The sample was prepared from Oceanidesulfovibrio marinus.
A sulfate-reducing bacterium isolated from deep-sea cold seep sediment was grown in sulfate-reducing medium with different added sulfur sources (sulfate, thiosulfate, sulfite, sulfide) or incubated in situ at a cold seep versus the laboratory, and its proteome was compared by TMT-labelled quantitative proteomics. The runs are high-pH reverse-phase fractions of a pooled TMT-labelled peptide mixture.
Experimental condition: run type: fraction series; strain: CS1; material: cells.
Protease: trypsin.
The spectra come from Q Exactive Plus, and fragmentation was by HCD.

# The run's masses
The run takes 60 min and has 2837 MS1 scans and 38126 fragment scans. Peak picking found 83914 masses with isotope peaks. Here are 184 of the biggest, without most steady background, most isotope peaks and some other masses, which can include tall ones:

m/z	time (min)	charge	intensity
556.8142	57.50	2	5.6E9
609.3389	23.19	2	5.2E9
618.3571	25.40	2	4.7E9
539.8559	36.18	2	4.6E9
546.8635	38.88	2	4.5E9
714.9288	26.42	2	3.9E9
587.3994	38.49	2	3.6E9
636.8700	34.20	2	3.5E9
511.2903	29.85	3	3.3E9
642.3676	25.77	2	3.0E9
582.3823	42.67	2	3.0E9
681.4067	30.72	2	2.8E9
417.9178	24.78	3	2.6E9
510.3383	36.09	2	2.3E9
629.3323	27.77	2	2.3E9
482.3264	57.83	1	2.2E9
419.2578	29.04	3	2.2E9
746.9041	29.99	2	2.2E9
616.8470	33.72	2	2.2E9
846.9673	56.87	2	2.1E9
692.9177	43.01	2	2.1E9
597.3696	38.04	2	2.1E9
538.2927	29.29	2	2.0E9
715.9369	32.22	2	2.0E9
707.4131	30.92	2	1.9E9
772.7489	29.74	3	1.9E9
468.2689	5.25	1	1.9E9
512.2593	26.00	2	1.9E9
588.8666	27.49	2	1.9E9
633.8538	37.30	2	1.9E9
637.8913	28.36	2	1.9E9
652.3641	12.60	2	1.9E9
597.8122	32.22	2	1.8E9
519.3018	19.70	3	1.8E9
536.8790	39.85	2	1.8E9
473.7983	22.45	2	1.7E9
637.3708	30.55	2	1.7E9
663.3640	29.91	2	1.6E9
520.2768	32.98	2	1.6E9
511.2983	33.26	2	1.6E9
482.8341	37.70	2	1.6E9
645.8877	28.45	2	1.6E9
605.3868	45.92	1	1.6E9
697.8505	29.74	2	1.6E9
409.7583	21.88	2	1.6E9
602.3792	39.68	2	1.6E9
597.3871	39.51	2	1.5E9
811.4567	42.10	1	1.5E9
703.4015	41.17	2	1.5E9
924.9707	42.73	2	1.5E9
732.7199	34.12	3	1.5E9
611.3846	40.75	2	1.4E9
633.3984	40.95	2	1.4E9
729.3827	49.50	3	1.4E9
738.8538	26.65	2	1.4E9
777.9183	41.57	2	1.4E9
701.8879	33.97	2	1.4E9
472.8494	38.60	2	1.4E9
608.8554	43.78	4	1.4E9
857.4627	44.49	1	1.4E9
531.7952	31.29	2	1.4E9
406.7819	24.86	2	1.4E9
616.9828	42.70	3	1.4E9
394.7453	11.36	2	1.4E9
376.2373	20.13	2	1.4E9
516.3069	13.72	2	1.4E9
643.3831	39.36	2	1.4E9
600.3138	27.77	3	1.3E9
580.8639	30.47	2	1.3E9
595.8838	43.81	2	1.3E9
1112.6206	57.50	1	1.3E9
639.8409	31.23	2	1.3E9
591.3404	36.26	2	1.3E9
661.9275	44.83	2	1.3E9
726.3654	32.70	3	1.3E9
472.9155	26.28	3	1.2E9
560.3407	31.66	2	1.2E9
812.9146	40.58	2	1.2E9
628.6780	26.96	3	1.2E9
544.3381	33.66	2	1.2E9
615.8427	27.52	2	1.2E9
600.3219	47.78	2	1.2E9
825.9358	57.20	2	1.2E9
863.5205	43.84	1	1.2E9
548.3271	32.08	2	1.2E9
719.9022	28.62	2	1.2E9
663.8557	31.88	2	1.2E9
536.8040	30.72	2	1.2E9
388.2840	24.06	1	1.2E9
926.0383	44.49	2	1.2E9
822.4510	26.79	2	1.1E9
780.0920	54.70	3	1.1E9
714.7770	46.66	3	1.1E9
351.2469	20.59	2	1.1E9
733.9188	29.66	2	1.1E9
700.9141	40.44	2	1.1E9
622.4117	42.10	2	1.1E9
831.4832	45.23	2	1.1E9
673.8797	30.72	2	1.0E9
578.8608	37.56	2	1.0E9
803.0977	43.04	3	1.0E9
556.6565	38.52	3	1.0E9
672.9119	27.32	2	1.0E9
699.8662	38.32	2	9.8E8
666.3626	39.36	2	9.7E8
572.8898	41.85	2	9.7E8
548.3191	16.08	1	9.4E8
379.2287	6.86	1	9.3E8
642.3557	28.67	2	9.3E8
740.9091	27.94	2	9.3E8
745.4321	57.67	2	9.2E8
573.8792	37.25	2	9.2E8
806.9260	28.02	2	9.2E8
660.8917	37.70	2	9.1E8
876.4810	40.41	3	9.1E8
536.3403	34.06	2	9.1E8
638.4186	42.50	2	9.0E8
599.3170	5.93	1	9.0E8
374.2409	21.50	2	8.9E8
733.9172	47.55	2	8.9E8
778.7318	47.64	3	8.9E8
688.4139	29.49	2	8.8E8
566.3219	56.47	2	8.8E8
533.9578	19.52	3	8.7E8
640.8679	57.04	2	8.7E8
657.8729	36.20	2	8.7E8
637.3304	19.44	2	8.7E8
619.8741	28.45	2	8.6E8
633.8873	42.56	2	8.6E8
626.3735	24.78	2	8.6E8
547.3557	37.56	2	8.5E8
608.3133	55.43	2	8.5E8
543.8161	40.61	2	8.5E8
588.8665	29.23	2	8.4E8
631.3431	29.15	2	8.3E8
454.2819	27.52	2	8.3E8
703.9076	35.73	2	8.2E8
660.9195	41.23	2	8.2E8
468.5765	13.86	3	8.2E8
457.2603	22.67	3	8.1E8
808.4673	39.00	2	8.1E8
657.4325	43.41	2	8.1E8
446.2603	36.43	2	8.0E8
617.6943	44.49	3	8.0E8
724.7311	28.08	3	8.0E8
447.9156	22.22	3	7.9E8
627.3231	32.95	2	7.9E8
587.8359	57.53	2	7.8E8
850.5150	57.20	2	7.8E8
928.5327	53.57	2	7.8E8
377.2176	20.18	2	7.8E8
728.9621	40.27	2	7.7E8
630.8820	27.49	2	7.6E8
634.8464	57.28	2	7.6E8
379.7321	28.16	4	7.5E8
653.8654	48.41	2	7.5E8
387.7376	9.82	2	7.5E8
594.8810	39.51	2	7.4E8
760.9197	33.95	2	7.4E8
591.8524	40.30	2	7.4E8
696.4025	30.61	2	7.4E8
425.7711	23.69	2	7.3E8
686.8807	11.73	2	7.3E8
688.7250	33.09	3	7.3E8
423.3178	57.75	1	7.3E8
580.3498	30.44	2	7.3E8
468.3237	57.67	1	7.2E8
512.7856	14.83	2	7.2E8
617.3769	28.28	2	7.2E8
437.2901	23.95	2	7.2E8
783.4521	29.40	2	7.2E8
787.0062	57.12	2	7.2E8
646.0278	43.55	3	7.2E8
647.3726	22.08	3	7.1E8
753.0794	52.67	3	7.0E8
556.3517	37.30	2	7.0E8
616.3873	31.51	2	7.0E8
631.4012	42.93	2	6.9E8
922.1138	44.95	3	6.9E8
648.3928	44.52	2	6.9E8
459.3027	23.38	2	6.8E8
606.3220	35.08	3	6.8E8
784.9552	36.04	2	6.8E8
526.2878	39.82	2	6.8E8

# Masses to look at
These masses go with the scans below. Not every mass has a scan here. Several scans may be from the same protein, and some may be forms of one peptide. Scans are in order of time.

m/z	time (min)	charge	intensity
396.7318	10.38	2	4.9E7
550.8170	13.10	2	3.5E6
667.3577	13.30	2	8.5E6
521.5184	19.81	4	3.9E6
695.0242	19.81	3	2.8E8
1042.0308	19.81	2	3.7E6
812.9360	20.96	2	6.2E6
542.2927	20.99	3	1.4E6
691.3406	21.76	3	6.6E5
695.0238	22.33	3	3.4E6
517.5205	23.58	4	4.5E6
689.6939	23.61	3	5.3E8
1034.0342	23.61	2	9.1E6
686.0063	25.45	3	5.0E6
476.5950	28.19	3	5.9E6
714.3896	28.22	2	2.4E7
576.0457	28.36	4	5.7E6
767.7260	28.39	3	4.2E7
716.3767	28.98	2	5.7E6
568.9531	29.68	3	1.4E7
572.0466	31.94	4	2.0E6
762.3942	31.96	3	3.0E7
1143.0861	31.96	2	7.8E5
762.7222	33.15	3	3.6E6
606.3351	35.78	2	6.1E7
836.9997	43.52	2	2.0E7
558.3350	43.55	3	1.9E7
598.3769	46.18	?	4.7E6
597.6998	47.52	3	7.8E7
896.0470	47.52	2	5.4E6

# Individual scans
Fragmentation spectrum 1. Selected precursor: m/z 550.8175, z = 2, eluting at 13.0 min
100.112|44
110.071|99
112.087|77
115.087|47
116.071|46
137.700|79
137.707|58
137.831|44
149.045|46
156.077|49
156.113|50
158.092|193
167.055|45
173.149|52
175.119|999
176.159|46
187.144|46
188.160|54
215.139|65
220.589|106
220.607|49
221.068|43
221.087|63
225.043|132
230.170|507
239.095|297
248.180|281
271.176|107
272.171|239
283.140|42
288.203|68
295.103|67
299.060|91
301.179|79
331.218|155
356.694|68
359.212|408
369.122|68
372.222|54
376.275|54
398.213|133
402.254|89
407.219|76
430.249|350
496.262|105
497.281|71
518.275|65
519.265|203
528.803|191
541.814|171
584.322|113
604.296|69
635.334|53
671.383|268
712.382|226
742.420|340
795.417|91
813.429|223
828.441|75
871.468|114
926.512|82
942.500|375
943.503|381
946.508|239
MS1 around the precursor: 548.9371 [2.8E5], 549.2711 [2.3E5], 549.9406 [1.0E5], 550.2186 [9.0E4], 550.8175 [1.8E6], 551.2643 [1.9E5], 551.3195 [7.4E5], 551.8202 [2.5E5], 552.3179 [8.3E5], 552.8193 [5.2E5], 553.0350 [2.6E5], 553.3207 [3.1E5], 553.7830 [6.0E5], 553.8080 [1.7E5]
Labelled peaks:
175.119 y1 +R
288.203 y2 +L
671.383 y6
742.420 y7 +A
359.212 b1 +(+229.16)-E
430.249 b2 +A
584.322 b4 +PG
712.382 b5 +Q
813.429 b6 +T
926.512 b7 +L
158.092 y1-NH3
271.176 y2-NH3
372.222 y3-NH3
795.417 b6-H2O
331.218 a1
402.254 a2
541.814 precursor-H2O^2
187.144 int. TL-CO
215.139 int. TL
283.140 int. PGQ
112.087 imm(R-NH3)
230.170 whole tag
First choice: (+229.16)-EAPGQTLR (confidence 0.99)
From: Rhodanese-like domain-containing protein (DQK91_15655, A0A6P1ZEQ4)

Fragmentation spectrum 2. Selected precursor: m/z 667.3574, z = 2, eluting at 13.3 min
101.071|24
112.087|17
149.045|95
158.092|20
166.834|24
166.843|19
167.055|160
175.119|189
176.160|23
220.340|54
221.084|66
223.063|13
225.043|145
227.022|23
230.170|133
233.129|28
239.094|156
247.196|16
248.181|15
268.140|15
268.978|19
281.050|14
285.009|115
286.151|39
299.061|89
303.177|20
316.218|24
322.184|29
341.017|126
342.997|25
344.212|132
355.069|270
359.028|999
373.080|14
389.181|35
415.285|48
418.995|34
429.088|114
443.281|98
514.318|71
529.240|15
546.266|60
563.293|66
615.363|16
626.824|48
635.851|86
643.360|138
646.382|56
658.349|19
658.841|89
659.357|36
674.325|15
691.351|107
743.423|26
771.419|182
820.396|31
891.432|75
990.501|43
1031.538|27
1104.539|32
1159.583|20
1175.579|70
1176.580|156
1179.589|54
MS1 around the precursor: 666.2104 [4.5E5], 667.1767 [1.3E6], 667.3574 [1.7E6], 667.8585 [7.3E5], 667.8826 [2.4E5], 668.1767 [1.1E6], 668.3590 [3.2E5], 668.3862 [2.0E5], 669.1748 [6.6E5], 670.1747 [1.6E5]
Labelled peaks:
175.119 y1 +R
303.177 y2 +Q
563.293 y4 +PY
691.351 y5 +Q
820.396 y6 +E
891.432 y7 +A
990.501 y8 +V
344.212 b1 +(+229.16)-N
443.281 b2 +V
514.318 b3 +A
643.360 b4 +E
771.419 b5 +Q
1031.538 b7 +PY
1159.583 b8 +Q
158.092 y1-NH3
286.151 y2-NH3
546.266 y4-NH3
674.325 y5-NH3
316.218 a1
415.285 a2
615.363 a4
743.423 a5
658.349 precursor-H2O^2
658.841 precursor-NH3^2
389.181 int. QPY
101.071 imm(Q)
112.087 imm(R-NH3)
230.170 whole tag
First choice: (+229.16)-NVAEQPYQR (confidence 0.99)
From: beta-lactamase (DQK91_09490, A0A6P1ZGJ2)

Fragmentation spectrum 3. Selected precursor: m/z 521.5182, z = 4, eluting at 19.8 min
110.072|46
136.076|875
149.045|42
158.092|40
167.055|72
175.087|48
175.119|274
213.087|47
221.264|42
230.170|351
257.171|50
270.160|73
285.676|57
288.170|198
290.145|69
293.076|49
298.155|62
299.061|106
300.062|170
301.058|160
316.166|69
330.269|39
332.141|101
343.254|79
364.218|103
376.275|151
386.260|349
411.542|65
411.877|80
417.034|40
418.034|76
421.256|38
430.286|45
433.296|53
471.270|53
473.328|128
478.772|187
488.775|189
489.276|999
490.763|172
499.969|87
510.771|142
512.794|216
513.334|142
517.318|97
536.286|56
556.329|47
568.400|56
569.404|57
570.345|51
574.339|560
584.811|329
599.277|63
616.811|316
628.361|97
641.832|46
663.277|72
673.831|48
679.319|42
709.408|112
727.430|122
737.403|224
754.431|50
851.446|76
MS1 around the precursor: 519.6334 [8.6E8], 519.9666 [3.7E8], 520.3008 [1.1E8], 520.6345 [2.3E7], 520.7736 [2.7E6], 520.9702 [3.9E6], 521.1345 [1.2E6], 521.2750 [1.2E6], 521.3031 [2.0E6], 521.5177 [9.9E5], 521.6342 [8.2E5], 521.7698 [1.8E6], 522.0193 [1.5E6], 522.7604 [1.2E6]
Labelled peaks:
175.119 y1 +R
290.145 y2 +D
663.277 y5 +PM(+15.99)E
332.141 y5^2
510.771 y6^2 +K(+229.16)
616.811 y8^2 +PD
411.542 y8^3
673.831 y9^2 +N
343.254 b1 +(+229.16)-I
430.286 b2 +S
517.318 b3 +S
574.339 b4 +G
737.403 b5 +Y
851.446 b6 +N
158.092 y1-NH3
599.277 y5-CH4SO
478.772 y6-CH4SO^2
584.811 y8-CH4SO^2
641.832 y9-CH4SO^2
556.329 b4-H2O
709.408 a5
570.345 int. PDK(+229.16)
136.076 imm(Y)
230.170 whole tag
411.877 y8^3 13C
First choice: (+229.16)-ISSGYNPDK(+229.16)PM(+15.99)EDR (confidence 0.98)
From: Dissimilatory-type sulfite reductase subunit beta (dsrB, A0A6P1ZKV4)

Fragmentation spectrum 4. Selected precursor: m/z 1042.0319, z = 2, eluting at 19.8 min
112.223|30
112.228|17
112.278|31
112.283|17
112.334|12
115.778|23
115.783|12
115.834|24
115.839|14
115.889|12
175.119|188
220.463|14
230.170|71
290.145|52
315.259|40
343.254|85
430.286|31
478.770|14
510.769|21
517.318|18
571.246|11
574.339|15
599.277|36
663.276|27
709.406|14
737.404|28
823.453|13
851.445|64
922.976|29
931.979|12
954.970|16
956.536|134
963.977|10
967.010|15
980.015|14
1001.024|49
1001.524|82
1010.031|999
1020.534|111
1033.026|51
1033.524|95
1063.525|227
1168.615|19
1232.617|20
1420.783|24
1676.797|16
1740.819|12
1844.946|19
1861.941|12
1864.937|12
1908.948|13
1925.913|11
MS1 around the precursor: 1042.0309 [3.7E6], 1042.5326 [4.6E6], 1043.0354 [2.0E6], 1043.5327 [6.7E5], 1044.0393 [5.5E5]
The same neutral mass as scan 3, in a different charge state and at about the same time. Shared peaks include scan 3's b2, b3, b4, b5, b6, y1, y2 and y5.
Labelled peaks:
175.119 y1 +R
290.145 y2 +D
663.276 y5 +PM(+15.99)E
1020.534 y6 +K(+229.16)
1232.617 y8 +PD
1740.819 y13
343.254 b1 +(+229.16)-I
430.286 b2 +S
517.318 b3 +S
574.339 b4 +G
737.404 b5 +Y
851.445 b6 +N
1063.525 b8 +PD
1420.783 b9 +K(+229.16)
1908.948 b13
954.970 b13^2
599.277 y5-CH4SO
956.536 y6-CH4SO
1168.615 y8-CH4SO
1676.797 y13-CH4SO
1844.946 b13-CH4SO
315.259 a1
709.406 a5
823.453 a6
1010.031 precursor-CH4SO^2
1033.026 precursor-H2O^2
1033.524 precursor-NH3^2
230.170 whole tag
First choice: (+229.16)-ISSGYNPDK(+229.16)PM(+15.99)EDR (confidence 0.98)
From: Dissimilatory-type sulfite reductase subunit beta (dsrB, A0A6P1ZKV4)

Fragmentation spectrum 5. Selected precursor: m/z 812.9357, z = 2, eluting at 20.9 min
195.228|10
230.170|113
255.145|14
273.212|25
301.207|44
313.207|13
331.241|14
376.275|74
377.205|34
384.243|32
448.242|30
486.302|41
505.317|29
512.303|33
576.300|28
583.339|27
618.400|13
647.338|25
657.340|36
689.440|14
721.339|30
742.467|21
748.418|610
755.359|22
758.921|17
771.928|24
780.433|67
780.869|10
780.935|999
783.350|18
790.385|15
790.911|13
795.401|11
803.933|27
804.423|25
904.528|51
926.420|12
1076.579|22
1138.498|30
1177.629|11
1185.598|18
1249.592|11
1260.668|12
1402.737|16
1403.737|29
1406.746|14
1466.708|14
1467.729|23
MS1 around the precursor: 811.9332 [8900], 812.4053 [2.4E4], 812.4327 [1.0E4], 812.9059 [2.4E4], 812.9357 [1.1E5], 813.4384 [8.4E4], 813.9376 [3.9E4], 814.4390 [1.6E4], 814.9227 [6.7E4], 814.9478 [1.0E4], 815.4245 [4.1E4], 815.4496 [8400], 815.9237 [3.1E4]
Labelled peaks:
376.275 y1 +K(+229.16)
505.317 y2 +E
301.207 b1 +(+229.16)-A
448.242 b2 +M(+15.99)
576.300 b3 +Q
1249.592 b8
384.243 b2-CH4SO
512.303 b3-CH4SO
273.212 a1
780.935 precursor-CH4SO^2
804.423 precursor-NH3^2
230.170 whole tag
First choice: (+229.16)-AM(+15.99)QREMQEK(+229.16) (confidence 0.90)
From: Dynamin family protein (E8L03_14545, A0ABX6NHM7)

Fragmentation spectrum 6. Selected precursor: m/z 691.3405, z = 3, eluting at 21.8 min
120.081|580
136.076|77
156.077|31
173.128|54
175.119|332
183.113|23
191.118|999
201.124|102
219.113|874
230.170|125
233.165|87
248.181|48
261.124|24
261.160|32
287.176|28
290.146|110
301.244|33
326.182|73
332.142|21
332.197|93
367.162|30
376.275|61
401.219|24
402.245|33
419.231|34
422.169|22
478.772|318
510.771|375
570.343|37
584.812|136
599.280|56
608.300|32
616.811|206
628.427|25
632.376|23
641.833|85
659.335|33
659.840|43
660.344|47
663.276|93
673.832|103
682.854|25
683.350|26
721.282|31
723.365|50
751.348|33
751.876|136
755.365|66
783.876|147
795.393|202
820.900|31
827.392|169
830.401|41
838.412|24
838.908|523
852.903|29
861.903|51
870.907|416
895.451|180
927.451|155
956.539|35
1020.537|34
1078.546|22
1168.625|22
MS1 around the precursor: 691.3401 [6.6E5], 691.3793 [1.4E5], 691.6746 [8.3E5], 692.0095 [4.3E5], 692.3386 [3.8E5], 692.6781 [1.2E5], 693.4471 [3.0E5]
Compared with scan 3, the neutral mass is about 11.04 Da lighter. The peaks in common include scan 3's y1, y2, y5, y5^2, y6^2, y8^2 and y9^2.
Labelled peaks:
175.119 y1 +R
290.146 y2 +D
663.276 y5 +PM(+15.99)E
332.142 y5^2
1020.537 y6 +K(+229.16)
510.771 y6^2
616.811 y8^2 +PD
673.832 y9^2 +N
755.365 y10^2 +Y
783.876 y11^2 +G
827.392 y12^2 +S
870.907 y13^2 +S
927.451 y14^2 +I
219.113 b2 +AF
332.197 b3 +I
419.231 b4 +S
599.280 y5-CH4SO
956.539 y6-CH4SO
478.772 y6-CH4SO^2
584.812 y8-CH4SO^2
608.300 y8-NH3^2
641.833 y9-CH4SO^2
723.365 y10-CH4SO^2
751.876 y11-CH4SO^2
795.393 y12-CH4SO^2
838.908 y13-CH4SO^2
861.903 y13-H2O^2
895.451 y14-CH4SO^2
401.219 b4-H2O
191.118 a2
173.128 int. IS-CO
183.113 int. IS-H2O
201.124 int. IS
233.165 int. FI-CO
261.160 int. FI
422.169 int. SGYN
570.343 int. PDK(+229.16)
120.081 imm(F)
136.076 imm(Y)
230.170 whole tag
First choice: AFISSGYNPDK(+229.16)PM(+15.99)EDR (confidence 0.98)
From: Dissimilatory-type sulfite reductase subunit beta (dsrB, A0A6P1ZKV4)

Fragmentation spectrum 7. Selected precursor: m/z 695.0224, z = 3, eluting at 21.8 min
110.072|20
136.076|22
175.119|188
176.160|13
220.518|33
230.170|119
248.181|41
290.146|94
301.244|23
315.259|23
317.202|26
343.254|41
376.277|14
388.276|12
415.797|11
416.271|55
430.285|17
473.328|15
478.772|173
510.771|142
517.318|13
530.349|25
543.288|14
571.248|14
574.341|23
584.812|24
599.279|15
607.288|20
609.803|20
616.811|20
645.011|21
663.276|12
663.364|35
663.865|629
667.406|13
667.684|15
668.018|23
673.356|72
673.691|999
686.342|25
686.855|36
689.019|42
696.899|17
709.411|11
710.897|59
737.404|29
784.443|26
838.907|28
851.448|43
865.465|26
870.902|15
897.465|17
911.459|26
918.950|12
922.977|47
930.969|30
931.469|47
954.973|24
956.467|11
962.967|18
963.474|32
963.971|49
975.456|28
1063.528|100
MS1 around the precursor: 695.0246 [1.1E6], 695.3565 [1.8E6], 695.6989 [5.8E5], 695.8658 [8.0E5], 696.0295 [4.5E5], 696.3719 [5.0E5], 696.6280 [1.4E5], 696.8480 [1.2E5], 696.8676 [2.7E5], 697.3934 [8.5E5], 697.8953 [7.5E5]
Same neutral mass as scan 3, at another charge, but 2 min later. Shared peaks include scan 3's b4, b5, b6, y1, y2, y5, y6^2 and y8^2.
Labelled peaks:
175.119 y1 +R
290.146 y2 +D
663.276 y5 +PM(+15.99)E
510.771 y6^2 +K(+229.16)
616.811 y8^2 +PD
870.902 y13^2
343.254 b1 +(+229.16)-I
430.285 b2 +S
517.318 b3 +S
574.341 b4 +G
737.404 b5 +Y
851.448 b6 +N
1063.528 b8 +PD
710.897 b9^2 +K(+229.16)
897.465 b12^2 +PM(+15.99)E
954.973 b13^2 +D
599.279 y5-CH4SO
478.772 y6-CH4SO^2
584.812 y8-CH4SO^2
838.907 y13-CH4SO^2
931.469 b7-NH3
315.259 a1
709.411 a5
673.691 precursor-CH4SO^3
689.019 precursor-H2O^3
136.076 imm(Y)
230.170 whole tag
First choice: (+229.16)-ISSGYNPDK(+229.16)PM(+15.99)EDR (confidence 0.98)
From: Dissimilatory-type sulfite reductase subunit beta (dsrB, A0A6P1ZKV4)

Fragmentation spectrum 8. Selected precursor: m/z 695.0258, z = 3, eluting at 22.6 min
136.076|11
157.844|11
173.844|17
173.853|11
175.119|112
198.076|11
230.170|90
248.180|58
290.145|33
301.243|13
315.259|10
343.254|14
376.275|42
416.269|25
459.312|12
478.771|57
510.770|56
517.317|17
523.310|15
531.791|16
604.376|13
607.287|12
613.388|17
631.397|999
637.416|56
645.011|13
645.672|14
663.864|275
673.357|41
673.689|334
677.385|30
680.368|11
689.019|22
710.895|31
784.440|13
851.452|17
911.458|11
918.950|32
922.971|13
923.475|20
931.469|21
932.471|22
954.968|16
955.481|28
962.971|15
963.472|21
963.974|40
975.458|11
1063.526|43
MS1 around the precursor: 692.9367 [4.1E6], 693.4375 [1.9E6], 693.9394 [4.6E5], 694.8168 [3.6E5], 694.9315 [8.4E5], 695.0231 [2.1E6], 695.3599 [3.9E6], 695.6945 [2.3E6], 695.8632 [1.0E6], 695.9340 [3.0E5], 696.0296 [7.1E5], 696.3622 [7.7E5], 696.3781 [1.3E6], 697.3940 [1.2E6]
Same neutral mass as scan 4, in a different charge state, but 3 min later. Recurring here: scan 4's b1, b3, b6, b8, b13^2, y1 and y2.
Labelled peaks:
175.119 y1 +R
290.145 y2 +D
510.770 y6^2
343.254 b1 +(+229.16)-I
517.317 b3 +SS
851.452 b6 +GYN
1063.526 b8 +PD
710.895 b9^2 +K(+229.16)
954.968 b13^2
478.771 y6-CH4SO^2
931.469 b7-NH3
315.259 a1
673.689 precursor-CH4SO^3
689.019 precursor-H2O^3
136.076 imm(Y)
230.170 whole tag
932.471 b7-NH3 13C
First choice: (+229.16)-ISSGYNPDK(+229.16)PM(+15.99)EDR (confidence 0.65) / something unlisted (confidence 0.35)
From: Dissimilatory-type sulfite reductase subunit beta (dsrB, A0A6P1ZKV4), if the peptide is right

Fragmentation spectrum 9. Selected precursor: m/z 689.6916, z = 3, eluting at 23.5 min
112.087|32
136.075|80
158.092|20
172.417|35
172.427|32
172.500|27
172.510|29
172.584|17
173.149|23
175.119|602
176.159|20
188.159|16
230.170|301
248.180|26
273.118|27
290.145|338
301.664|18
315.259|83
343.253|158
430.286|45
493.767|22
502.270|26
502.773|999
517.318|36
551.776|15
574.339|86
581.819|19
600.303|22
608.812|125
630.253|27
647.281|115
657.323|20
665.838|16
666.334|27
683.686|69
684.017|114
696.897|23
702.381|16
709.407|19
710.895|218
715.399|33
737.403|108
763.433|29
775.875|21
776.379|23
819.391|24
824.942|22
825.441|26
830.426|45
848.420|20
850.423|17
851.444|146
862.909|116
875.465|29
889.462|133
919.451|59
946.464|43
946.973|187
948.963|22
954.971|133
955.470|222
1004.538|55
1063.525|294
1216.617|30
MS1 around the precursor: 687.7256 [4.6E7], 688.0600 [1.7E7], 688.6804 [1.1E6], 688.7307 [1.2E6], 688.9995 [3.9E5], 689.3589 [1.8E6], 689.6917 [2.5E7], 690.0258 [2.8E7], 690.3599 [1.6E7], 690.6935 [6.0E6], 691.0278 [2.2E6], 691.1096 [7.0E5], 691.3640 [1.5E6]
Relative to scan 3, this peptide measures about 15.99 Da lighter. Shared peaks include that scan's b1, b2, b3, b4, b5, b6, y1 and y2. Shifted by that mass, divided by the ion's charge: scan 3's y5 to 647.281, y6^2 to 502.773, y8^2 to 608.812, y9^2 to 665.838.
Labelled peaks:
175.119 y1 +R
290.145 y2 +D
647.281 y5 +PME
1004.538 y6 +K(+229.16)
502.773 y6^2
1216.617 y8 +PD
608.812 y8^2
665.838 y9^2 +N
775.875 y11^2 +GY
819.391 y12^2 +S
862.909 y13^2 +S
343.253 b1 +(+229.16)-I
430.286 b2 +S
517.318 b3 +S
574.339 b4 +G
737.403 b5 +Y
851.444 b6 +N
1063.525 b8 +PD
710.895 b9^2 +K(+229.16)
824.942 b11^2 +PM
889.462 b12^2 +E
946.973 b13^2 +D
158.092 y1-NH3
273.118 y2-NH3
630.253 y5-NH3
493.767 y6-H2O^2
551.776 y7-NH3^2
600.303 y8-NH3^2
657.323 y9-NH3^2
702.381 b9-NH3^2
315.259 a1
709.407 a5
683.686 precursor-H2O^3
684.017 precursor-NH3^3
715.399 int. K(+229.16)PME
112.087 imm(R-NH3)
136.075 imm(Y)
230.170 whole tag
776.379 y11^2 13C
825.441 b11^2 13C
First choice: (+229.16)-ISSGYNPDK(+229.16)PMEDR (confidence 0.99)
From: Dissimilatory-type sulfite reductase subunit beta (dsrB, A0A6P1ZKV4)

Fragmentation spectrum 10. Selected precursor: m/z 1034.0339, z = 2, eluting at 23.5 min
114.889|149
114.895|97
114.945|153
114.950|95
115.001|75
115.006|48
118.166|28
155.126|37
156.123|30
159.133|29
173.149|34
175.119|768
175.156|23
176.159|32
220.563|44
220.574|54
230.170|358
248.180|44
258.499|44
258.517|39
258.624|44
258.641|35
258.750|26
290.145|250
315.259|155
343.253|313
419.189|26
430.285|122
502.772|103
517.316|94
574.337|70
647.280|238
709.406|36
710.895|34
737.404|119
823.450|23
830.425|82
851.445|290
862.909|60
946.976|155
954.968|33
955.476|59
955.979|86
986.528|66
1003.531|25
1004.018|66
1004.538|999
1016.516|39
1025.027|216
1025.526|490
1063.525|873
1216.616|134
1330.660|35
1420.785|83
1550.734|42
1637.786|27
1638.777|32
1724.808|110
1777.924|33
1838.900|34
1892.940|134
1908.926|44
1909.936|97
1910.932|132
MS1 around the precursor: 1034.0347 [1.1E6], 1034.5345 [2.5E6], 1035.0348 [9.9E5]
Same neutral mass as scan 9, at another charge and at about the same time. The peaks in common include that scan's b9^2, b13^2, y1, y2, y5, y6, y8 and y13^2.
Labelled peaks:
175.119 y1 +R
290.145 y2 +D
419.189 y3 +E
647.280 y5 +PM
1004.538 y6 +K(+229.16)
1216.616 y8 +PD
1330.660 y9 +N
1550.734 y11 +GY
1637.786 y12 +S
1724.808 y13 +S
862.909 y13^2
343.253 b1 +(+229.16)-I
430.285 b2 +S
517.316 b3 +S
574.337 b4 +G
737.404 b5 +Y
851.445 b6 +N
1063.525 b8 +PD
1420.785 b9 +K(+229.16)
710.895 b9^2
1777.924 b12 +PME
1892.940 b13 +D
946.976 b13^2
986.528 y6-H2O
315.259 a1
709.406 a5
823.450 a6
1025.027 precursor-H2O^2
1025.526 precursor-NH3^2
230.170 whole tag
1638.777 y12 13C
First choice: (+229.16)-ISSGYNPDK(+229.16)PMEDR (confidence 0.99)
From: Dissimilatory-type sulfite reductase subunit beta (dsrB, A0A6P1ZKV4)

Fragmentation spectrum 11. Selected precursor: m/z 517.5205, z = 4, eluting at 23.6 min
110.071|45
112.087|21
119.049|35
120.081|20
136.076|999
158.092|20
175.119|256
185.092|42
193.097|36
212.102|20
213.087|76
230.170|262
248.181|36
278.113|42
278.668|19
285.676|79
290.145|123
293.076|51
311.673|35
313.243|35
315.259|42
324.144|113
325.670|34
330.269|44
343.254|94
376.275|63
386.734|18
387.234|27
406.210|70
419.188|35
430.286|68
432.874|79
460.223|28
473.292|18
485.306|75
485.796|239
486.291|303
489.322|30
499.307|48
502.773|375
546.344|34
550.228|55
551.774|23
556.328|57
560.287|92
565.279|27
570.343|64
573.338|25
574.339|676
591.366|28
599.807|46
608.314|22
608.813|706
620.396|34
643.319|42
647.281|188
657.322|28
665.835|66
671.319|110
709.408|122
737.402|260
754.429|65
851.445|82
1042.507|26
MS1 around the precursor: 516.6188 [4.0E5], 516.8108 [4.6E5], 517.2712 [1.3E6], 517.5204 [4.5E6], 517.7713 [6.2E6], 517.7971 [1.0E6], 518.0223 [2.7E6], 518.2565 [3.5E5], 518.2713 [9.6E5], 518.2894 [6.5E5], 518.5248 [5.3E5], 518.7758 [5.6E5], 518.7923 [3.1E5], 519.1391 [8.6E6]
Same neutral mass as scan 9, in a different charge state and at about the same time. Recurring here: that scan's b5, b6, y1, y2, y5, y6^2, y8^2 and y9^2.
Labelled peaks:
175.119 y1 +R
290.145 y2 +D
419.188 y3 +E
550.228 y4 +M
647.281 y5 +P
324.144 y5^2
502.773 y6^2 +K(+229.16)
560.287 y7^2 +D
608.813 y8^2 +P
406.210 y8^3
665.835 y9^2 +N
343.254 b1 +(+229.16)-I
430.286 b2 +S
574.339 b4 +SG
737.402 b5 +Y
851.445 b6 +N
158.092 y1-NH3
551.774 y7-NH3^2
599.807 y8-H2O^2
657.322 y9-NH3^2
499.307 b3-H2O
556.328 b4-H2O
315.259 a1
489.322 a3
546.344 a4
709.408 a5
185.092 int. PD-CO
212.102 int. NP
213.087 int. PD
278.113 int. YN
473.292 int. DK(+229.16)
570.343 int. PDK(+229.16)
112.087 imm(R-NH3)
136.076 imm(Y)
230.170 whole tag
First choice: (+229.16)-ISSGYNPDK(+229.16)PMEDR (confidence 0.99)
From: Dissimilatory-type sulfite reductase subunit beta (dsrB, A0A6P1ZKV4)

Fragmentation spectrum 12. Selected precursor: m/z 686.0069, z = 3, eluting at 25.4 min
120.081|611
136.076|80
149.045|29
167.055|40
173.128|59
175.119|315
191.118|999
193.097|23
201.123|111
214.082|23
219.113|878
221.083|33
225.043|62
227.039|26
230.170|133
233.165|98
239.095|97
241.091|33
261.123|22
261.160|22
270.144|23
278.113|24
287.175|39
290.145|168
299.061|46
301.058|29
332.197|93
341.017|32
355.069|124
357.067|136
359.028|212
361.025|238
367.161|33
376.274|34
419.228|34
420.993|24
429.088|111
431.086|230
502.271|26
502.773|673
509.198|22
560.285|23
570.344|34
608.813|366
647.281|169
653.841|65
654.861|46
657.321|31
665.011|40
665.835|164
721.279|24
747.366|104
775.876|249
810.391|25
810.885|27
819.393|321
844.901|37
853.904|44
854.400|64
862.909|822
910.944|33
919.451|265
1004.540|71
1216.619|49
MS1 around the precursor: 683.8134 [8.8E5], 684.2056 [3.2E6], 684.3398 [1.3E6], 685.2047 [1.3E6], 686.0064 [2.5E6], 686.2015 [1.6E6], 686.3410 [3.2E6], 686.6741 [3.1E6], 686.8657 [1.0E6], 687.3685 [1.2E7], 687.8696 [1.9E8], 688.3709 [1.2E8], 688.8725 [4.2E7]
Against scan 11, this peptide measures about 11.05 Da lighter. The peaks in common include scan 11's y1, y2, y5, y6^2, y7^2, y8^2 and y9^2. Shifted by that mass: that scan's b1 to 332.197 (b3 here), b2 to 419.228 (b4 here).
Labelled peaks:
175.119 y1 +R
290.145 y2 +D
647.281 y5 +PME
1004.540 y6 +K(+229.16)
502.773 y6^2
560.285 y7^2 +D
1216.619 y8 +P
608.813 y8^2
665.835 y9^2 +N
747.366 y10^2 +Y
775.876 y11^2 +G
819.393 y12^2 +S
862.909 y13^2 +S
919.451 y14^2 +I
219.113 b2 +AF
332.197 b3 +I
419.228 b4 +S
657.321 y9-NH3^2
810.391 y12-H2O^2
853.904 y13-H2O^2
854.400 y13-NH3^2
910.944 y14-NH3^2
191.118 a2
173.128 int. IS-CO
201.123 int. IS
233.165 int. FI-CO
261.160 int. FI
278.113 int. YN
570.344 int. PDK(+229.16)
120.081 imm(F)
136.076 imm(Y)
230.170 whole tag
First choice: AFISSGYNPDK(+229.16)PMEDR (confidence 0.99)
From: Dissimilatory-type sulfite reductase subunit beta (dsrB, A0A6P1ZKV4)

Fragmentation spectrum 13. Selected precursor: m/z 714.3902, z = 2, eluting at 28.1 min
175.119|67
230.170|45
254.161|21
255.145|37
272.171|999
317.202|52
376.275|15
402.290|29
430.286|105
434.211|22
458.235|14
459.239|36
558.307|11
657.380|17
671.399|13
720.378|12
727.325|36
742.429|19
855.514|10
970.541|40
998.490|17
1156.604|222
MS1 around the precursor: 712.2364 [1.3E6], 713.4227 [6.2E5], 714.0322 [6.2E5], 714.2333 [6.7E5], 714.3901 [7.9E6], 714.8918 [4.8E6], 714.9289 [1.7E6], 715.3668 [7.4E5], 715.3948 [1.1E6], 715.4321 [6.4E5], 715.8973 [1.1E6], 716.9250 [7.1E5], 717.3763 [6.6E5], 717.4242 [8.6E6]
Labelled peaks:
175.119 y1 +R
272.171 y2 +P
458.235 y4 +AD
998.490 y10
317.202 b1 +(+229.16)-S
430.286 b2 +L
742.429 b6
855.514 b7 +L
970.541 b8 +D
1156.604 b10 +AD
254.161 y2-H2O
255.145 y2-NH3
402.290 a2
230.170 whole tag
First choice: (+229.16)-SLPGSALDADPR (confidence 0.99)
From: Dynamin family protein (E8L03_14545, A0ABX6NHM7)

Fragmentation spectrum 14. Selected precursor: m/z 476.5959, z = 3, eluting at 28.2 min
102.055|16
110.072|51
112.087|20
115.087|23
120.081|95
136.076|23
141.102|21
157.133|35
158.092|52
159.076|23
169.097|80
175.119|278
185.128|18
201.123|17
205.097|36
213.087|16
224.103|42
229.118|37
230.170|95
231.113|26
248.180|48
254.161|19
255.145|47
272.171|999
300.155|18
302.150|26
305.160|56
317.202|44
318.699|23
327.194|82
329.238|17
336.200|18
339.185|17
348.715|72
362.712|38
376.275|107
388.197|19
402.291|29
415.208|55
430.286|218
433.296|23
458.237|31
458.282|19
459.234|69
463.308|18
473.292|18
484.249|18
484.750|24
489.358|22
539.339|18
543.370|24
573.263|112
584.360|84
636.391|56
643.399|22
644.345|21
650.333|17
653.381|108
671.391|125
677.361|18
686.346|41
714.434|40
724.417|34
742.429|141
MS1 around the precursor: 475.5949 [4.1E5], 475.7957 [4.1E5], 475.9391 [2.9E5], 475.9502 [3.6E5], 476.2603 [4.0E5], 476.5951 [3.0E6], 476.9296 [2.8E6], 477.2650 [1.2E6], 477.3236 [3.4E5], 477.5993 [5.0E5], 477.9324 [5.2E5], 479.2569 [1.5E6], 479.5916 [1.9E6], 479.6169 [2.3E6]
The same neutral mass as scan 13, in a different charge state and at about the same time. The peaks in common include that scan's b1, b2, b6, y1, y2 and y4.
Labelled peaks:
175.119 y1 +R
272.171 y2 +P
458.237 y4 +AD
573.263 y5 +D
686.346 y6 +L
317.202 b1 +(+229.16)-S
430.286 b2 +L
584.360 b4 +PG
671.391 b5 +S
742.429 b6 +A
158.092 y1-NH3
254.161 y2-H2O
255.145 y2-NH3
653.381 b5-H2O
724.417 b6-H2O
402.291 a2
643.399 a5
714.434 a6
157.133 int. AL-CO
159.076 int. SA
185.128 int. AL
201.123 int. LD-CO
213.087 int. DP
229.118 int. LD
300.155 int. ALD
112.087 imm(R-NH3)
230.170 whole tag
First choice: (+229.16)-SLPGSALDADPR (confidence 0.99)
From: Dynamin family protein (E8L03_14545, A0ABX6NHM7)

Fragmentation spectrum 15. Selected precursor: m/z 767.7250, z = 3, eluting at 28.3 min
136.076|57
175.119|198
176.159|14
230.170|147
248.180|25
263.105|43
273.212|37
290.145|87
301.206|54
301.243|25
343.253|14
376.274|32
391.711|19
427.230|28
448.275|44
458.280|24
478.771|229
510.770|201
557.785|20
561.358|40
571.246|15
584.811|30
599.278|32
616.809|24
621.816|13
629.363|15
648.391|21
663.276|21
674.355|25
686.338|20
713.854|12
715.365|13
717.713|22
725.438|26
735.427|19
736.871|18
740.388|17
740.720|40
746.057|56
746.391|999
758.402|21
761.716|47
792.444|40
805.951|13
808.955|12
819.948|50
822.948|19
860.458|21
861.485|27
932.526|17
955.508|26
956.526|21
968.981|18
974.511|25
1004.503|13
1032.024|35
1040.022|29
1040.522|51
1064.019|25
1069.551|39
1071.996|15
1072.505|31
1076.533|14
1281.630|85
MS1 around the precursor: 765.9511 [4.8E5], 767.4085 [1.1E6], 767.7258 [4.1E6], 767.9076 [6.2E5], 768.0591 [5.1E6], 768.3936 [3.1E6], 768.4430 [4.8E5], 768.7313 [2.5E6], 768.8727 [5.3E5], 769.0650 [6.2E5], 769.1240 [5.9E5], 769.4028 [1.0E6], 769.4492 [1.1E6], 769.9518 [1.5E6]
Compared with scan 6, the neutral mass is about 229.15 Da heavier. Recurring here: scan 6's y1, y2, y5, y6^2 and y8^2. Shifted by that mass: scan 6's b2 to 448.275, b3 to 561.358, b4 to 648.391.
Labelled peaks:
175.119 y1 +R
290.145 y2 +D
663.276 y5 +PM(+15.99)E
510.770 y6^2 +K(+229.16)
616.809 y8^2 +PD
301.206 b1 +(+229.16)-A
448.275 b2 +F
561.358 b3 +I
648.391 b4 +S
735.427 b5 +S
792.444 b6 +G
955.508 b7 +Y
1069.551 b8 +N
1281.630 b10 +PD
819.948 b11^2 +K(+229.16)
1064.019 b15^2
599.278 y5-CH4SO
478.771 y6-CH4SO^2
584.811 y8-CH4SO^2
273.212 a1
746.391 precursor-CH4SO^3
761.716 precursor-H2O^3
136.076 imm(Y)
230.170 whole tag
First choice: (+229.16)-AFISSGYNPDK(+229.16)PM(+15.99)EDR (confidence 0.99)
From: Dissimilatory-type sulfite reductase subunit beta (dsrB, A0A6P1ZKV4)

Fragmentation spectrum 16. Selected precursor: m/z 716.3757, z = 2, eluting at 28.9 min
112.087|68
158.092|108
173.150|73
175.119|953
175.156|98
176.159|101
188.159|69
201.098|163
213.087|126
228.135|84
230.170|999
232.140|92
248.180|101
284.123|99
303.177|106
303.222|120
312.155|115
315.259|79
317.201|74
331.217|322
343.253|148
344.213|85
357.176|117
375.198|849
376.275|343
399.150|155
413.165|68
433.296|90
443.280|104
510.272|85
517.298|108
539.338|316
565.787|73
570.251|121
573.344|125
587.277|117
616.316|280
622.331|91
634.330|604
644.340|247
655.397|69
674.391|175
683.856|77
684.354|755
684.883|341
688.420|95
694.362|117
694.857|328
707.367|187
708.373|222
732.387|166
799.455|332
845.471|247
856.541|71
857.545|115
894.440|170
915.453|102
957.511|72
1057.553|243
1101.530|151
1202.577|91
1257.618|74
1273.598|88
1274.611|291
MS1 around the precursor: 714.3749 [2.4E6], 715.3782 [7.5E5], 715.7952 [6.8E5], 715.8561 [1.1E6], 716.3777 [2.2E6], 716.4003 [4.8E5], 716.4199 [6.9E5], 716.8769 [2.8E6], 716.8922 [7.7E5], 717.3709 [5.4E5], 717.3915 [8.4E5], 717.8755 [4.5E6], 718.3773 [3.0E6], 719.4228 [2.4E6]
Labelled peaks:
175.119 y1 +R
375.198 y3 +AE
587.277 y5 +PD
915.453 y9
1101.530 y10 +W
331.217 b1 +(+229.16)-T
517.298 b2 +W
732.387 b5 +GGT
845.471 b6 +I
1057.553 b8 +PD
158.092 y1-NH3
570.251 y5-NH3
303.222 a1
707.367 precursor-H2O^2
284.123 int. PDA
413.165 int. PDAE
112.087 imm(R-NH3)
230.170 whole tag
First choice: (+229.16)-TWGGTIPDAER (confidence 0.99)
From: beta-lactamase (DQK91_09490, A0A6P1ZGJ2)

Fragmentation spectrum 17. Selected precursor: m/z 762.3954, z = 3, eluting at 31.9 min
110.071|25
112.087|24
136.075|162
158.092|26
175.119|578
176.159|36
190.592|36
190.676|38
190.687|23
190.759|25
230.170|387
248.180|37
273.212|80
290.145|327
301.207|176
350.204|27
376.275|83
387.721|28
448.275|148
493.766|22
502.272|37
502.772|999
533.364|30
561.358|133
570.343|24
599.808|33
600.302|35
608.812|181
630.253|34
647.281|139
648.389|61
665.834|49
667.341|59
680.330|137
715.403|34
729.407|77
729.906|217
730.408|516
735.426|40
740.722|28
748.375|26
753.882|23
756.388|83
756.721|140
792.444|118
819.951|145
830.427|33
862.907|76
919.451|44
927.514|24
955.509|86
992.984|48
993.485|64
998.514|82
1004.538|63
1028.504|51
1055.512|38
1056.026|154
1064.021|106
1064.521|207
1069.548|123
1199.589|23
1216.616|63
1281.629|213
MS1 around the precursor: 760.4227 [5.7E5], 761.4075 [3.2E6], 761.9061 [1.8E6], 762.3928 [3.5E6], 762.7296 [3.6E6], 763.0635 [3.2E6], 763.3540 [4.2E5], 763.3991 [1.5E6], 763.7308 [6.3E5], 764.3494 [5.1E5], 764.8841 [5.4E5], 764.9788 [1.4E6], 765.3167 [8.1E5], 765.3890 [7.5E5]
Compared with scan 12, the neutral mass is about 229.17 Da heavier. The peaks in common include that scan's y5, y6, y6^2, y8, y8^2, y9^2, y13^2 and y14^2. Moved by the same mass: scan 12's b2 to 448.275, b3 to 561.358, b4 to 648.389.
Labelled peaks:
175.119 y1 +R
290.145 y2 +D
647.281 y5 +PME
1004.538 y6 +K(+229.16)
502.772 y6^2
1216.616 y8 +PD
608.812 y8^2
665.834 y9^2 +N
862.907 y13^2
919.451 y14^2 +I
992.984 y15^2 +F
301.207 b1 +(+229.16)-A
448.275 b2 +F
561.358 b3 +I
648.389 b4 +S
735.426 b5 +S
792.444 b6 +G
955.509 b7 +Y
1069.548 b8 +N
1281.629 b10 +PD
819.951 b11^2 +K(+229.16)
998.514 b14^2 +PME
1056.026 b15^2 +D
158.092 y1-NH3
630.253 y5-NH3
493.766 y6-H2O^2
1199.589 y8-NH3
599.808 y8-H2O^2
600.302 y8-NH3^2
273.212 a1
533.364 a3
927.514 a7
756.388 precursor-H2O^3
756.721 precursor-NH3^3
570.343 int. PDK(+229.16)
715.403 int. K(+229.16)PME
112.087 imm(R-NH3)
136.075 imm(Y)
230.170 whole tag
993.485 y15^2 13C
First choice: (+229.16)-AFISSGYNPDK(+229.16)PMEDR (confidence 0.99)
From: Dissimilatory-type sulfite reductase subunit beta (dsrB, A0A6P1ZKV4)

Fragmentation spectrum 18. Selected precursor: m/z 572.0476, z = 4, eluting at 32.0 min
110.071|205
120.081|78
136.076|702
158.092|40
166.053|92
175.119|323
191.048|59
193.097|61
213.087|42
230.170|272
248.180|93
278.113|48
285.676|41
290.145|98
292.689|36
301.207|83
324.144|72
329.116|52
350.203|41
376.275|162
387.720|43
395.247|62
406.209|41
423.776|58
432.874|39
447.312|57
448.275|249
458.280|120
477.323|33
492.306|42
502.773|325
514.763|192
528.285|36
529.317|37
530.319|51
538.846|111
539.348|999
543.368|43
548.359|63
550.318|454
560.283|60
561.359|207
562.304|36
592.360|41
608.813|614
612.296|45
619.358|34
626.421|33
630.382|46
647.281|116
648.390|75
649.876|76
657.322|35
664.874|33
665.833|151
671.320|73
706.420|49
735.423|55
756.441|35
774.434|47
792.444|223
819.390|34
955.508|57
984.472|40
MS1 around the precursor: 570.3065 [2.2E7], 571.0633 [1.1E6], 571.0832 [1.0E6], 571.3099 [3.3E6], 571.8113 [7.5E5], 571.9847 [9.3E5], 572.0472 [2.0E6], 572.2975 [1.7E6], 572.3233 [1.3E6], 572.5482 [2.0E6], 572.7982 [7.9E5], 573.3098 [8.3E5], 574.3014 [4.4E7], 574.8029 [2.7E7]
The same neutral mass as scan 17, at another charge and at about the same time. Shared peaks include that scan's b6, b7, y1, y2, y5, y6^2, y8^2 and y9^2.
Labelled peaks:
175.119 y1 +R
290.145 y2 +D
647.281 y5 +PME
324.144 y5^2
502.773 y6^2 +K(+229.16)
560.283 y7^2 +D
608.813 y8^2 +P
406.209 y8^3
665.833 y9^2 +N
819.390 y12^2 +SGY
301.207 b1 +(+229.16)-A
448.275 b2 +F
561.359 b3 +I
648.390 b4 +S
735.423 b5 +S
792.444 b6 +G
955.508 b7 +Y
158.092 y1-NH3
657.322 y9-NH3^2
984.472 y15-NH3^2
630.382 b4-H2O
774.434 b6-H2O
213.087 int. PD
278.113 int. YN
120.081 imm(F)
136.076 imm(Y)
230.170 whole tag
First choice: (+229.16)-AFISSGYNPDK(+229.16)PMEDR (confidence 0.99)
From: Dissimilatory-type sulfite reductase subunit beta (dsrB, A0A6P1ZKV4)

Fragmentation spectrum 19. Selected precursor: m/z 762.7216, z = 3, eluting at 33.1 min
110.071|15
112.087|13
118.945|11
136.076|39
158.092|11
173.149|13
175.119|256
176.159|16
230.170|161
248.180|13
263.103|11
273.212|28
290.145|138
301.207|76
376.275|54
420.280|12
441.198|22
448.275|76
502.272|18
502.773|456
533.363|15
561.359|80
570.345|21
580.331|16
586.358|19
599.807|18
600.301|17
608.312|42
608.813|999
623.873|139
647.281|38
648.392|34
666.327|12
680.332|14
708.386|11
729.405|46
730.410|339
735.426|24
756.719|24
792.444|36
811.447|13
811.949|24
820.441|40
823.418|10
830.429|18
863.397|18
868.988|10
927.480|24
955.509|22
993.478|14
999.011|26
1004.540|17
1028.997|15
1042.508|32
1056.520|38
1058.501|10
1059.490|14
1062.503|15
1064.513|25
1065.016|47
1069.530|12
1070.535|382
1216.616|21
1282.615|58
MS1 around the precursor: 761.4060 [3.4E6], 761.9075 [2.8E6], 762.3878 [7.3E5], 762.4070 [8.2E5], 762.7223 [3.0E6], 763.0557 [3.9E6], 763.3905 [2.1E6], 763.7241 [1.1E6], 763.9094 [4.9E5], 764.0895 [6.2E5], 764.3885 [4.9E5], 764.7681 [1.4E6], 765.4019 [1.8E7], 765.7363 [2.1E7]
Relative to scan 17, the neutral mass is about 0.98 Da heavier. Shared peaks include scan 17's b7, y1, y2, y5, y6, y6^2, y8 and y8^2. Shifted by that mass, divided by the ion's charge: that scan's b8 to 1070.535, b10 to 1282.615, b11^2 to 820.441, b14^2 to 999.011, b15^2 to 1056.520.
Labelled peaks:
175.119 y1 +R
290.145 y2 +D
647.281 y5 +PME
1004.540 y6 +K(+229.16)
502.773 y6^2
1216.616 y8 +PD
608.813 y8^2
666.327 y9^2 +N(+0.98)
863.397 y13^2
993.478 y15^2 +FI
301.207 b1 +(+229.16)-A
448.275 b2 +F
561.359 b3 +I
648.392 b4 +S
735.426 b5 +S
792.444 b6 +G
955.509 b7 +Y
1070.535 b8 +N(+0.98)
1282.615 b10 +PD
820.441 b11^2 +K(+229.16)
999.011 b14^2 +PME
1056.520 b15^2 +D
158.092 y1-NH3
599.807 y8-H2O^2
600.301 y8-NH3^2
273.212 a1
420.280 a2
533.363 a3
756.719 precursor-H2O^3
570.345 int. PDK(+229.16)
586.358 int. K(+229.16)PM
927.480 int. PDK(+229.16)PME
112.087 imm(R-NH3)
136.076 imm(Y)
230.170 whole tag
First choice: (+229.16)-AFISSGYN(+0.98)PDK(+229.16)PMEDR (confidence 0.99)
From: Dissimilatory-type sulfite reductase subunit beta (dsrB, A0A6P1ZKV4)

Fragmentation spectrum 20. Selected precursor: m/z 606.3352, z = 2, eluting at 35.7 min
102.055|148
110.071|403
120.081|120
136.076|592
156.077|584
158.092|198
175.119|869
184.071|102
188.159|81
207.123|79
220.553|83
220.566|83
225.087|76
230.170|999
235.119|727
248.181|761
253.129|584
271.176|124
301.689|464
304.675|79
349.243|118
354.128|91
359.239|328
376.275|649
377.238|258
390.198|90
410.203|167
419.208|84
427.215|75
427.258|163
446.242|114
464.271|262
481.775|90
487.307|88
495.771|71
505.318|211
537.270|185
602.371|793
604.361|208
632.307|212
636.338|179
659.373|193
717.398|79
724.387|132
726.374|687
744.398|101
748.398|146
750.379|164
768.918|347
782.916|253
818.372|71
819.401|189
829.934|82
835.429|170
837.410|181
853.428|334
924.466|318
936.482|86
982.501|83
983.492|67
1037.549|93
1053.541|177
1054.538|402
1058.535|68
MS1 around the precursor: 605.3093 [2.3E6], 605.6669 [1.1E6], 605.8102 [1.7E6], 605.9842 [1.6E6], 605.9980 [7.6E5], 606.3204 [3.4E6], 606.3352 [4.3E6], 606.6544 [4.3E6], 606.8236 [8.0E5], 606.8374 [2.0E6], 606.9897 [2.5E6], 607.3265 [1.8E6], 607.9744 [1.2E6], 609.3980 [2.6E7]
Labelled peaks:
175.119 y1 +R
359.239 y3 +AL
748.398 y6 +PYE
835.429 y7 +S
377.238 b1 +(+229.16)-F
464.271 b2 +S
724.387 b4 +PY
853.428 b5 +E
924.466 b6 +A
1037.549 b7 +L
158.092 y1-NH3
271.176 y2-NH3
349.243 a1
102.055 imm(E)
120.081 imm(F)
136.076 imm(Y)
230.170 whole tag
First choice: (+229.16)-FSPYEALR (confidence 0.99)
From: Cytosolic protein (E8L03_12360, A0ABX6NGC4)

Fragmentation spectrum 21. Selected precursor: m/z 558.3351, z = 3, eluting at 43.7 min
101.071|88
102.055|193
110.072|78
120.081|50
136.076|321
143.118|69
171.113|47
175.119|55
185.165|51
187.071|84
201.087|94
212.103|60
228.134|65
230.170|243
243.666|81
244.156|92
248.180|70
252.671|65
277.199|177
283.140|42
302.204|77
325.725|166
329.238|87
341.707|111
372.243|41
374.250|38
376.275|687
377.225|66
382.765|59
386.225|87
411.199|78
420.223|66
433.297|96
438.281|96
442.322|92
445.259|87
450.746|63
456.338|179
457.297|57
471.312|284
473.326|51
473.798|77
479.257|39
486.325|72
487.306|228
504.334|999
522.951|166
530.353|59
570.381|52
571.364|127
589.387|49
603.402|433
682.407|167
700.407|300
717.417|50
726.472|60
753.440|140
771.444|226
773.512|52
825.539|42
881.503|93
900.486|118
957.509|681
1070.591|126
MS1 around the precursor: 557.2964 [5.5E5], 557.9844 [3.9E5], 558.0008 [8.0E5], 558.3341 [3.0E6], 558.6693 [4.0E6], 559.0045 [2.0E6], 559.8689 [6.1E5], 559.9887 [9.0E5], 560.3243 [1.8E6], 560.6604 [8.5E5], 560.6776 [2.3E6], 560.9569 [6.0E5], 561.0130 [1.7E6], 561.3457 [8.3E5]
Labelled peaks:
376.275 y1 +K(+229.16)
504.334 y2 +Q
252.671 y2^2
603.402 y3 +V
302.204 y3^2
773.512 y5 +GL
329.238 b1 +(+229.16)-V
442.322 b2 +I
571.364 b3 +E
700.407 b4 +E
771.444 b5 +A
900.486 b6 +E
957.509 b7 +G
1070.591 b8 +L
486.325 y2-H2O
244.156 y2-NH3^2
753.440 b5-H2O
143.118 int. GL-CO
171.113 int. GL
187.071 int. EG
201.087 int. EA
228.134 int. VQ
101.071 imm(Q)
102.055 imm(E)
230.170 whole tag
First choice: (+229.16)-VIEEAEGLVQK(+229.16) (confidence 0.99)
From: Dynamin family protein (E8L03_14545, A0ABX6NHM7)

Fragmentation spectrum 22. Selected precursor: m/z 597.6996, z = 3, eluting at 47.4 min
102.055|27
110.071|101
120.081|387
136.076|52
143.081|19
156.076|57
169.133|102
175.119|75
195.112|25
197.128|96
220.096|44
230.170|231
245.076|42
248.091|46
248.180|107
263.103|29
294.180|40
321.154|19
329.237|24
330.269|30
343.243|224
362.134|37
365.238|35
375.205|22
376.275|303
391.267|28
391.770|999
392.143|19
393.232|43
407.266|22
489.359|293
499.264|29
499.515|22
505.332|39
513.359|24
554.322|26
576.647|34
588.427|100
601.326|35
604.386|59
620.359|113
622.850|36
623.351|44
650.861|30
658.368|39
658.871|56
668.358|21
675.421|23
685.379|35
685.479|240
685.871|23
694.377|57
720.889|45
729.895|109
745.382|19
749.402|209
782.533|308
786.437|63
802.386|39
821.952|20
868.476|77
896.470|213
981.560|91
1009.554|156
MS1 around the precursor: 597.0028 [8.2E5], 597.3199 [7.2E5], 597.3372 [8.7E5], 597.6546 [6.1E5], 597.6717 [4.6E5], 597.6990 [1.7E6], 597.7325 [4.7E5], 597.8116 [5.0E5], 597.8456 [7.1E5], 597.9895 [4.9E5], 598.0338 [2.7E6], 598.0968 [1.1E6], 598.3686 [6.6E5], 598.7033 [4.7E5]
Labelled peaks:
376.275 y1 +K(+229.16)
489.359 y2 +I
588.427 y3 +V
685.479 y4 +P
343.243 y4^2
782.533 y5 +P
391.770 y5^2
505.332 b2 +K(+229.16)F
620.359 b3 +D
749.402 b4 +E
375.205 b4^2
896.470 b5 +F
1009.554 b6 +L
330.269 a1
868.476 a5
981.560 a6
169.133 int. PV-CO
195.112 int. PP
197.128 int. PV
245.076 int. DE
263.103 int. FD
294.180 int. PPV
392.143 int. FDE
407.266 int. LPPV
102.055 imm(E)
120.081 imm(F)
230.170 whole tag
First choice: K(+229.16)FDEFLPPVIK(+229.16) (confidence 0.98)
From: Dissimilatory-type sulfite reductase subunit beta (dsrB, A0A6P1ZKV4)

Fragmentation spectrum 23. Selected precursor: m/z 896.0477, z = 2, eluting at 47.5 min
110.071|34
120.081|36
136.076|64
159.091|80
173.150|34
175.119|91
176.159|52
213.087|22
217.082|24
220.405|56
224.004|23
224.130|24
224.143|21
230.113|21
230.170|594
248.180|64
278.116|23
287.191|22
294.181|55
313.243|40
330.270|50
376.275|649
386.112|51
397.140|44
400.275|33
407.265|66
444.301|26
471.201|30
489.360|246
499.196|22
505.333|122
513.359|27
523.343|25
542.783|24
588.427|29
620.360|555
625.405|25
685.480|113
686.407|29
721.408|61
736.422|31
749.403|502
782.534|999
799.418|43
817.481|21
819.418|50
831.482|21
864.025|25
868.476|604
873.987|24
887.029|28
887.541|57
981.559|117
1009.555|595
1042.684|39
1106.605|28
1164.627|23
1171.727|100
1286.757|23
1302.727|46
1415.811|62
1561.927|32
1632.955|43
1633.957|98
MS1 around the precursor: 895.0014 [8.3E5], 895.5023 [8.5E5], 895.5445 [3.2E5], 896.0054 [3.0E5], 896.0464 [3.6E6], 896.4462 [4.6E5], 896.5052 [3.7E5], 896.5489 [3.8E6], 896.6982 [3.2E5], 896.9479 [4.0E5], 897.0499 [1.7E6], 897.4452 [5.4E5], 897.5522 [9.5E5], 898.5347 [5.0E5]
The same neutral mass as scan 22, at another charge and at about the same time. Shared peaks include scan 22's b3, b4, b6, y1, y2, y3, y4 and y5.
Labelled peaks:
376.275 y1 +K(+229.16)
489.360 y2 +I
588.427 y3 +V
685.480 y4 +P
782.534 y5 +P
1042.684 y7 +FL
1171.727 y8 +E
1286.757 y9 +D
505.333 b2 +K(+229.16)F
620.360 b3 +D
749.403 b4 +E
1009.555 b6 +FL
1106.605 b7 +P
1302.727 b9 +PV
1415.811 b10 +I
330.270 a1
721.408 a4
981.559 a6
294.181 int. PPV
407.265 int. LPPV
120.081 imm(F)
230.170 whole tag
First choice: K(+229.16)FDEFLPPVIK(+229.16) (confidence 0.95)
From: Dissimilatory-type sulfite reductase subunit beta (dsrB, A0A6P1ZKV4)

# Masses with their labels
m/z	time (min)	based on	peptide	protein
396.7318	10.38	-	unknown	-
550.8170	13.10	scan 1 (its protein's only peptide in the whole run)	(+229.16)-EAPGQTLR	Rhodanese-like domain-containing protein (A0A6P1ZEQ4) (rests on one peptide)
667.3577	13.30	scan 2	(+229.16)-NVAEQPYQR	beta-lactamase (A0A6P1ZGJ2)
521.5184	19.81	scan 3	(+229.16)-ISSGYNPDK(+229.16)PM(+15.99)EDR	dsrB
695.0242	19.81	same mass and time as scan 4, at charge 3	(+229.16)-ISSGYNPDK(+229.16)PM(+15.99)EDR	dsrB
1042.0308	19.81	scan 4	(+229.16)-ISSGYNPDK(+229.16)PM(+15.99)EDR	dsrB
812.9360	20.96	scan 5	(+229.16)-AM(+15.99)QREMQEK(+229.16)	Dynamin family protein (A0ABX6NHM7)
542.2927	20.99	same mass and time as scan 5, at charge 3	(+229.16)-AM(+15.99)QREMQEK(+229.16)	Dynamin family protein (A0ABX6NHM7)
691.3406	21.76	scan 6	AFISSGYNPDK(+229.16)PM(+15.99)EDR	dsrB
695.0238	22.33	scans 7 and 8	(+229.16)-ISSGYNPDK(+229.16)PM(+15.99)EDR	dsrB
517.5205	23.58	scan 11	(+229.16)-ISSGYNPDK(+229.16)PMEDR	dsrB
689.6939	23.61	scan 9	(+229.16)-ISSGYNPDK(+229.16)PMEDR	dsrB
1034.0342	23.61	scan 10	(+229.16)-ISSGYNPDK(+229.16)PMEDR	dsrB
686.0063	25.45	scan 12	AFISSGYNPDK(+229.16)PMEDR	dsrB
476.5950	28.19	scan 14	(+229.16)-SLPGSALDADPR	Dynamin family protein (A0ABX6NHM7)
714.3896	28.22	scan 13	(+229.16)-SLPGSALDADPR	Dynamin family protein (A0ABX6NHM7)
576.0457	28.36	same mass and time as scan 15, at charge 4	(+229.16)-AFISSGYNPDK(+229.16)PM(+15.99)EDR	dsrB
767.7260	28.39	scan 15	(+229.16)-AFISSGYNPDK(+229.16)PM(+15.99)EDR	dsrB
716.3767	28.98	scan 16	(+229.16)-TWGGTIPDAER	beta-lactamase (A0A6P1ZGJ2)
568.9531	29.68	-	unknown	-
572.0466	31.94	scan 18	(+229.16)-AFISSGYNPDK(+229.16)PMEDR	dsrB
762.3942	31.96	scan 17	(+229.16)-AFISSGYNPDK(+229.16)PMEDR	dsrB
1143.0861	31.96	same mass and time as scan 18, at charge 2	(+229.16)-AFISSGYNPDK(+229.16)PMEDR	dsrB
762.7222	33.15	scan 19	(+229.16)-AFISSGYN(+0.98)PDK(+229.16)PMEDR	dsrB
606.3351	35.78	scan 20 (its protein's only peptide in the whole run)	(+229.16)-FSPYEALR	Cytosolic protein (A0ABX6NGC4) (rests on one peptide)
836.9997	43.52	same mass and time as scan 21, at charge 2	(+229.16)-VIEEAEGLVQK(+229.16)	Dynamin family protein (A0ABX6NHM7)
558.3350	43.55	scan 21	(+229.16)-VIEEAEGLVQK(+229.16)	Dynamin family protein (A0ABX6NHM7)
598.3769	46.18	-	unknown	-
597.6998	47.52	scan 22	K(+229.16)FDEFLPPVIK(+229.16)	dsrB
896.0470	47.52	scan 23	K(+229.16)FDEFLPPVIK(+229.16)	dsrB

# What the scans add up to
- Scans 2 and 16: 2 peptides of beta-lactamase (DQK91_09490, A0A6P1ZGJ2). These scans cover residues 207-217 and 268-276 of its 346 residues.
- Scans 3, 4, 6, 7, 9, 10, 11, 12, 15, 17, 18, 19, 22 and 23: 3 peptides of Dissimilatory-type sulfite reductase subunit beta (dsrB, A0A6P1ZKV4). These scans cover residues 2-17 and 25-35 of its 386 residues. Scan 8 may belong here too.
- Scans 5, 13, 14 and 21: 3 peptides of Dynamin family protein (E8L03_14545, A0ABX6NHM7). These scans cover residues 131-142, 480-490 and 503-511 of its 517 residues.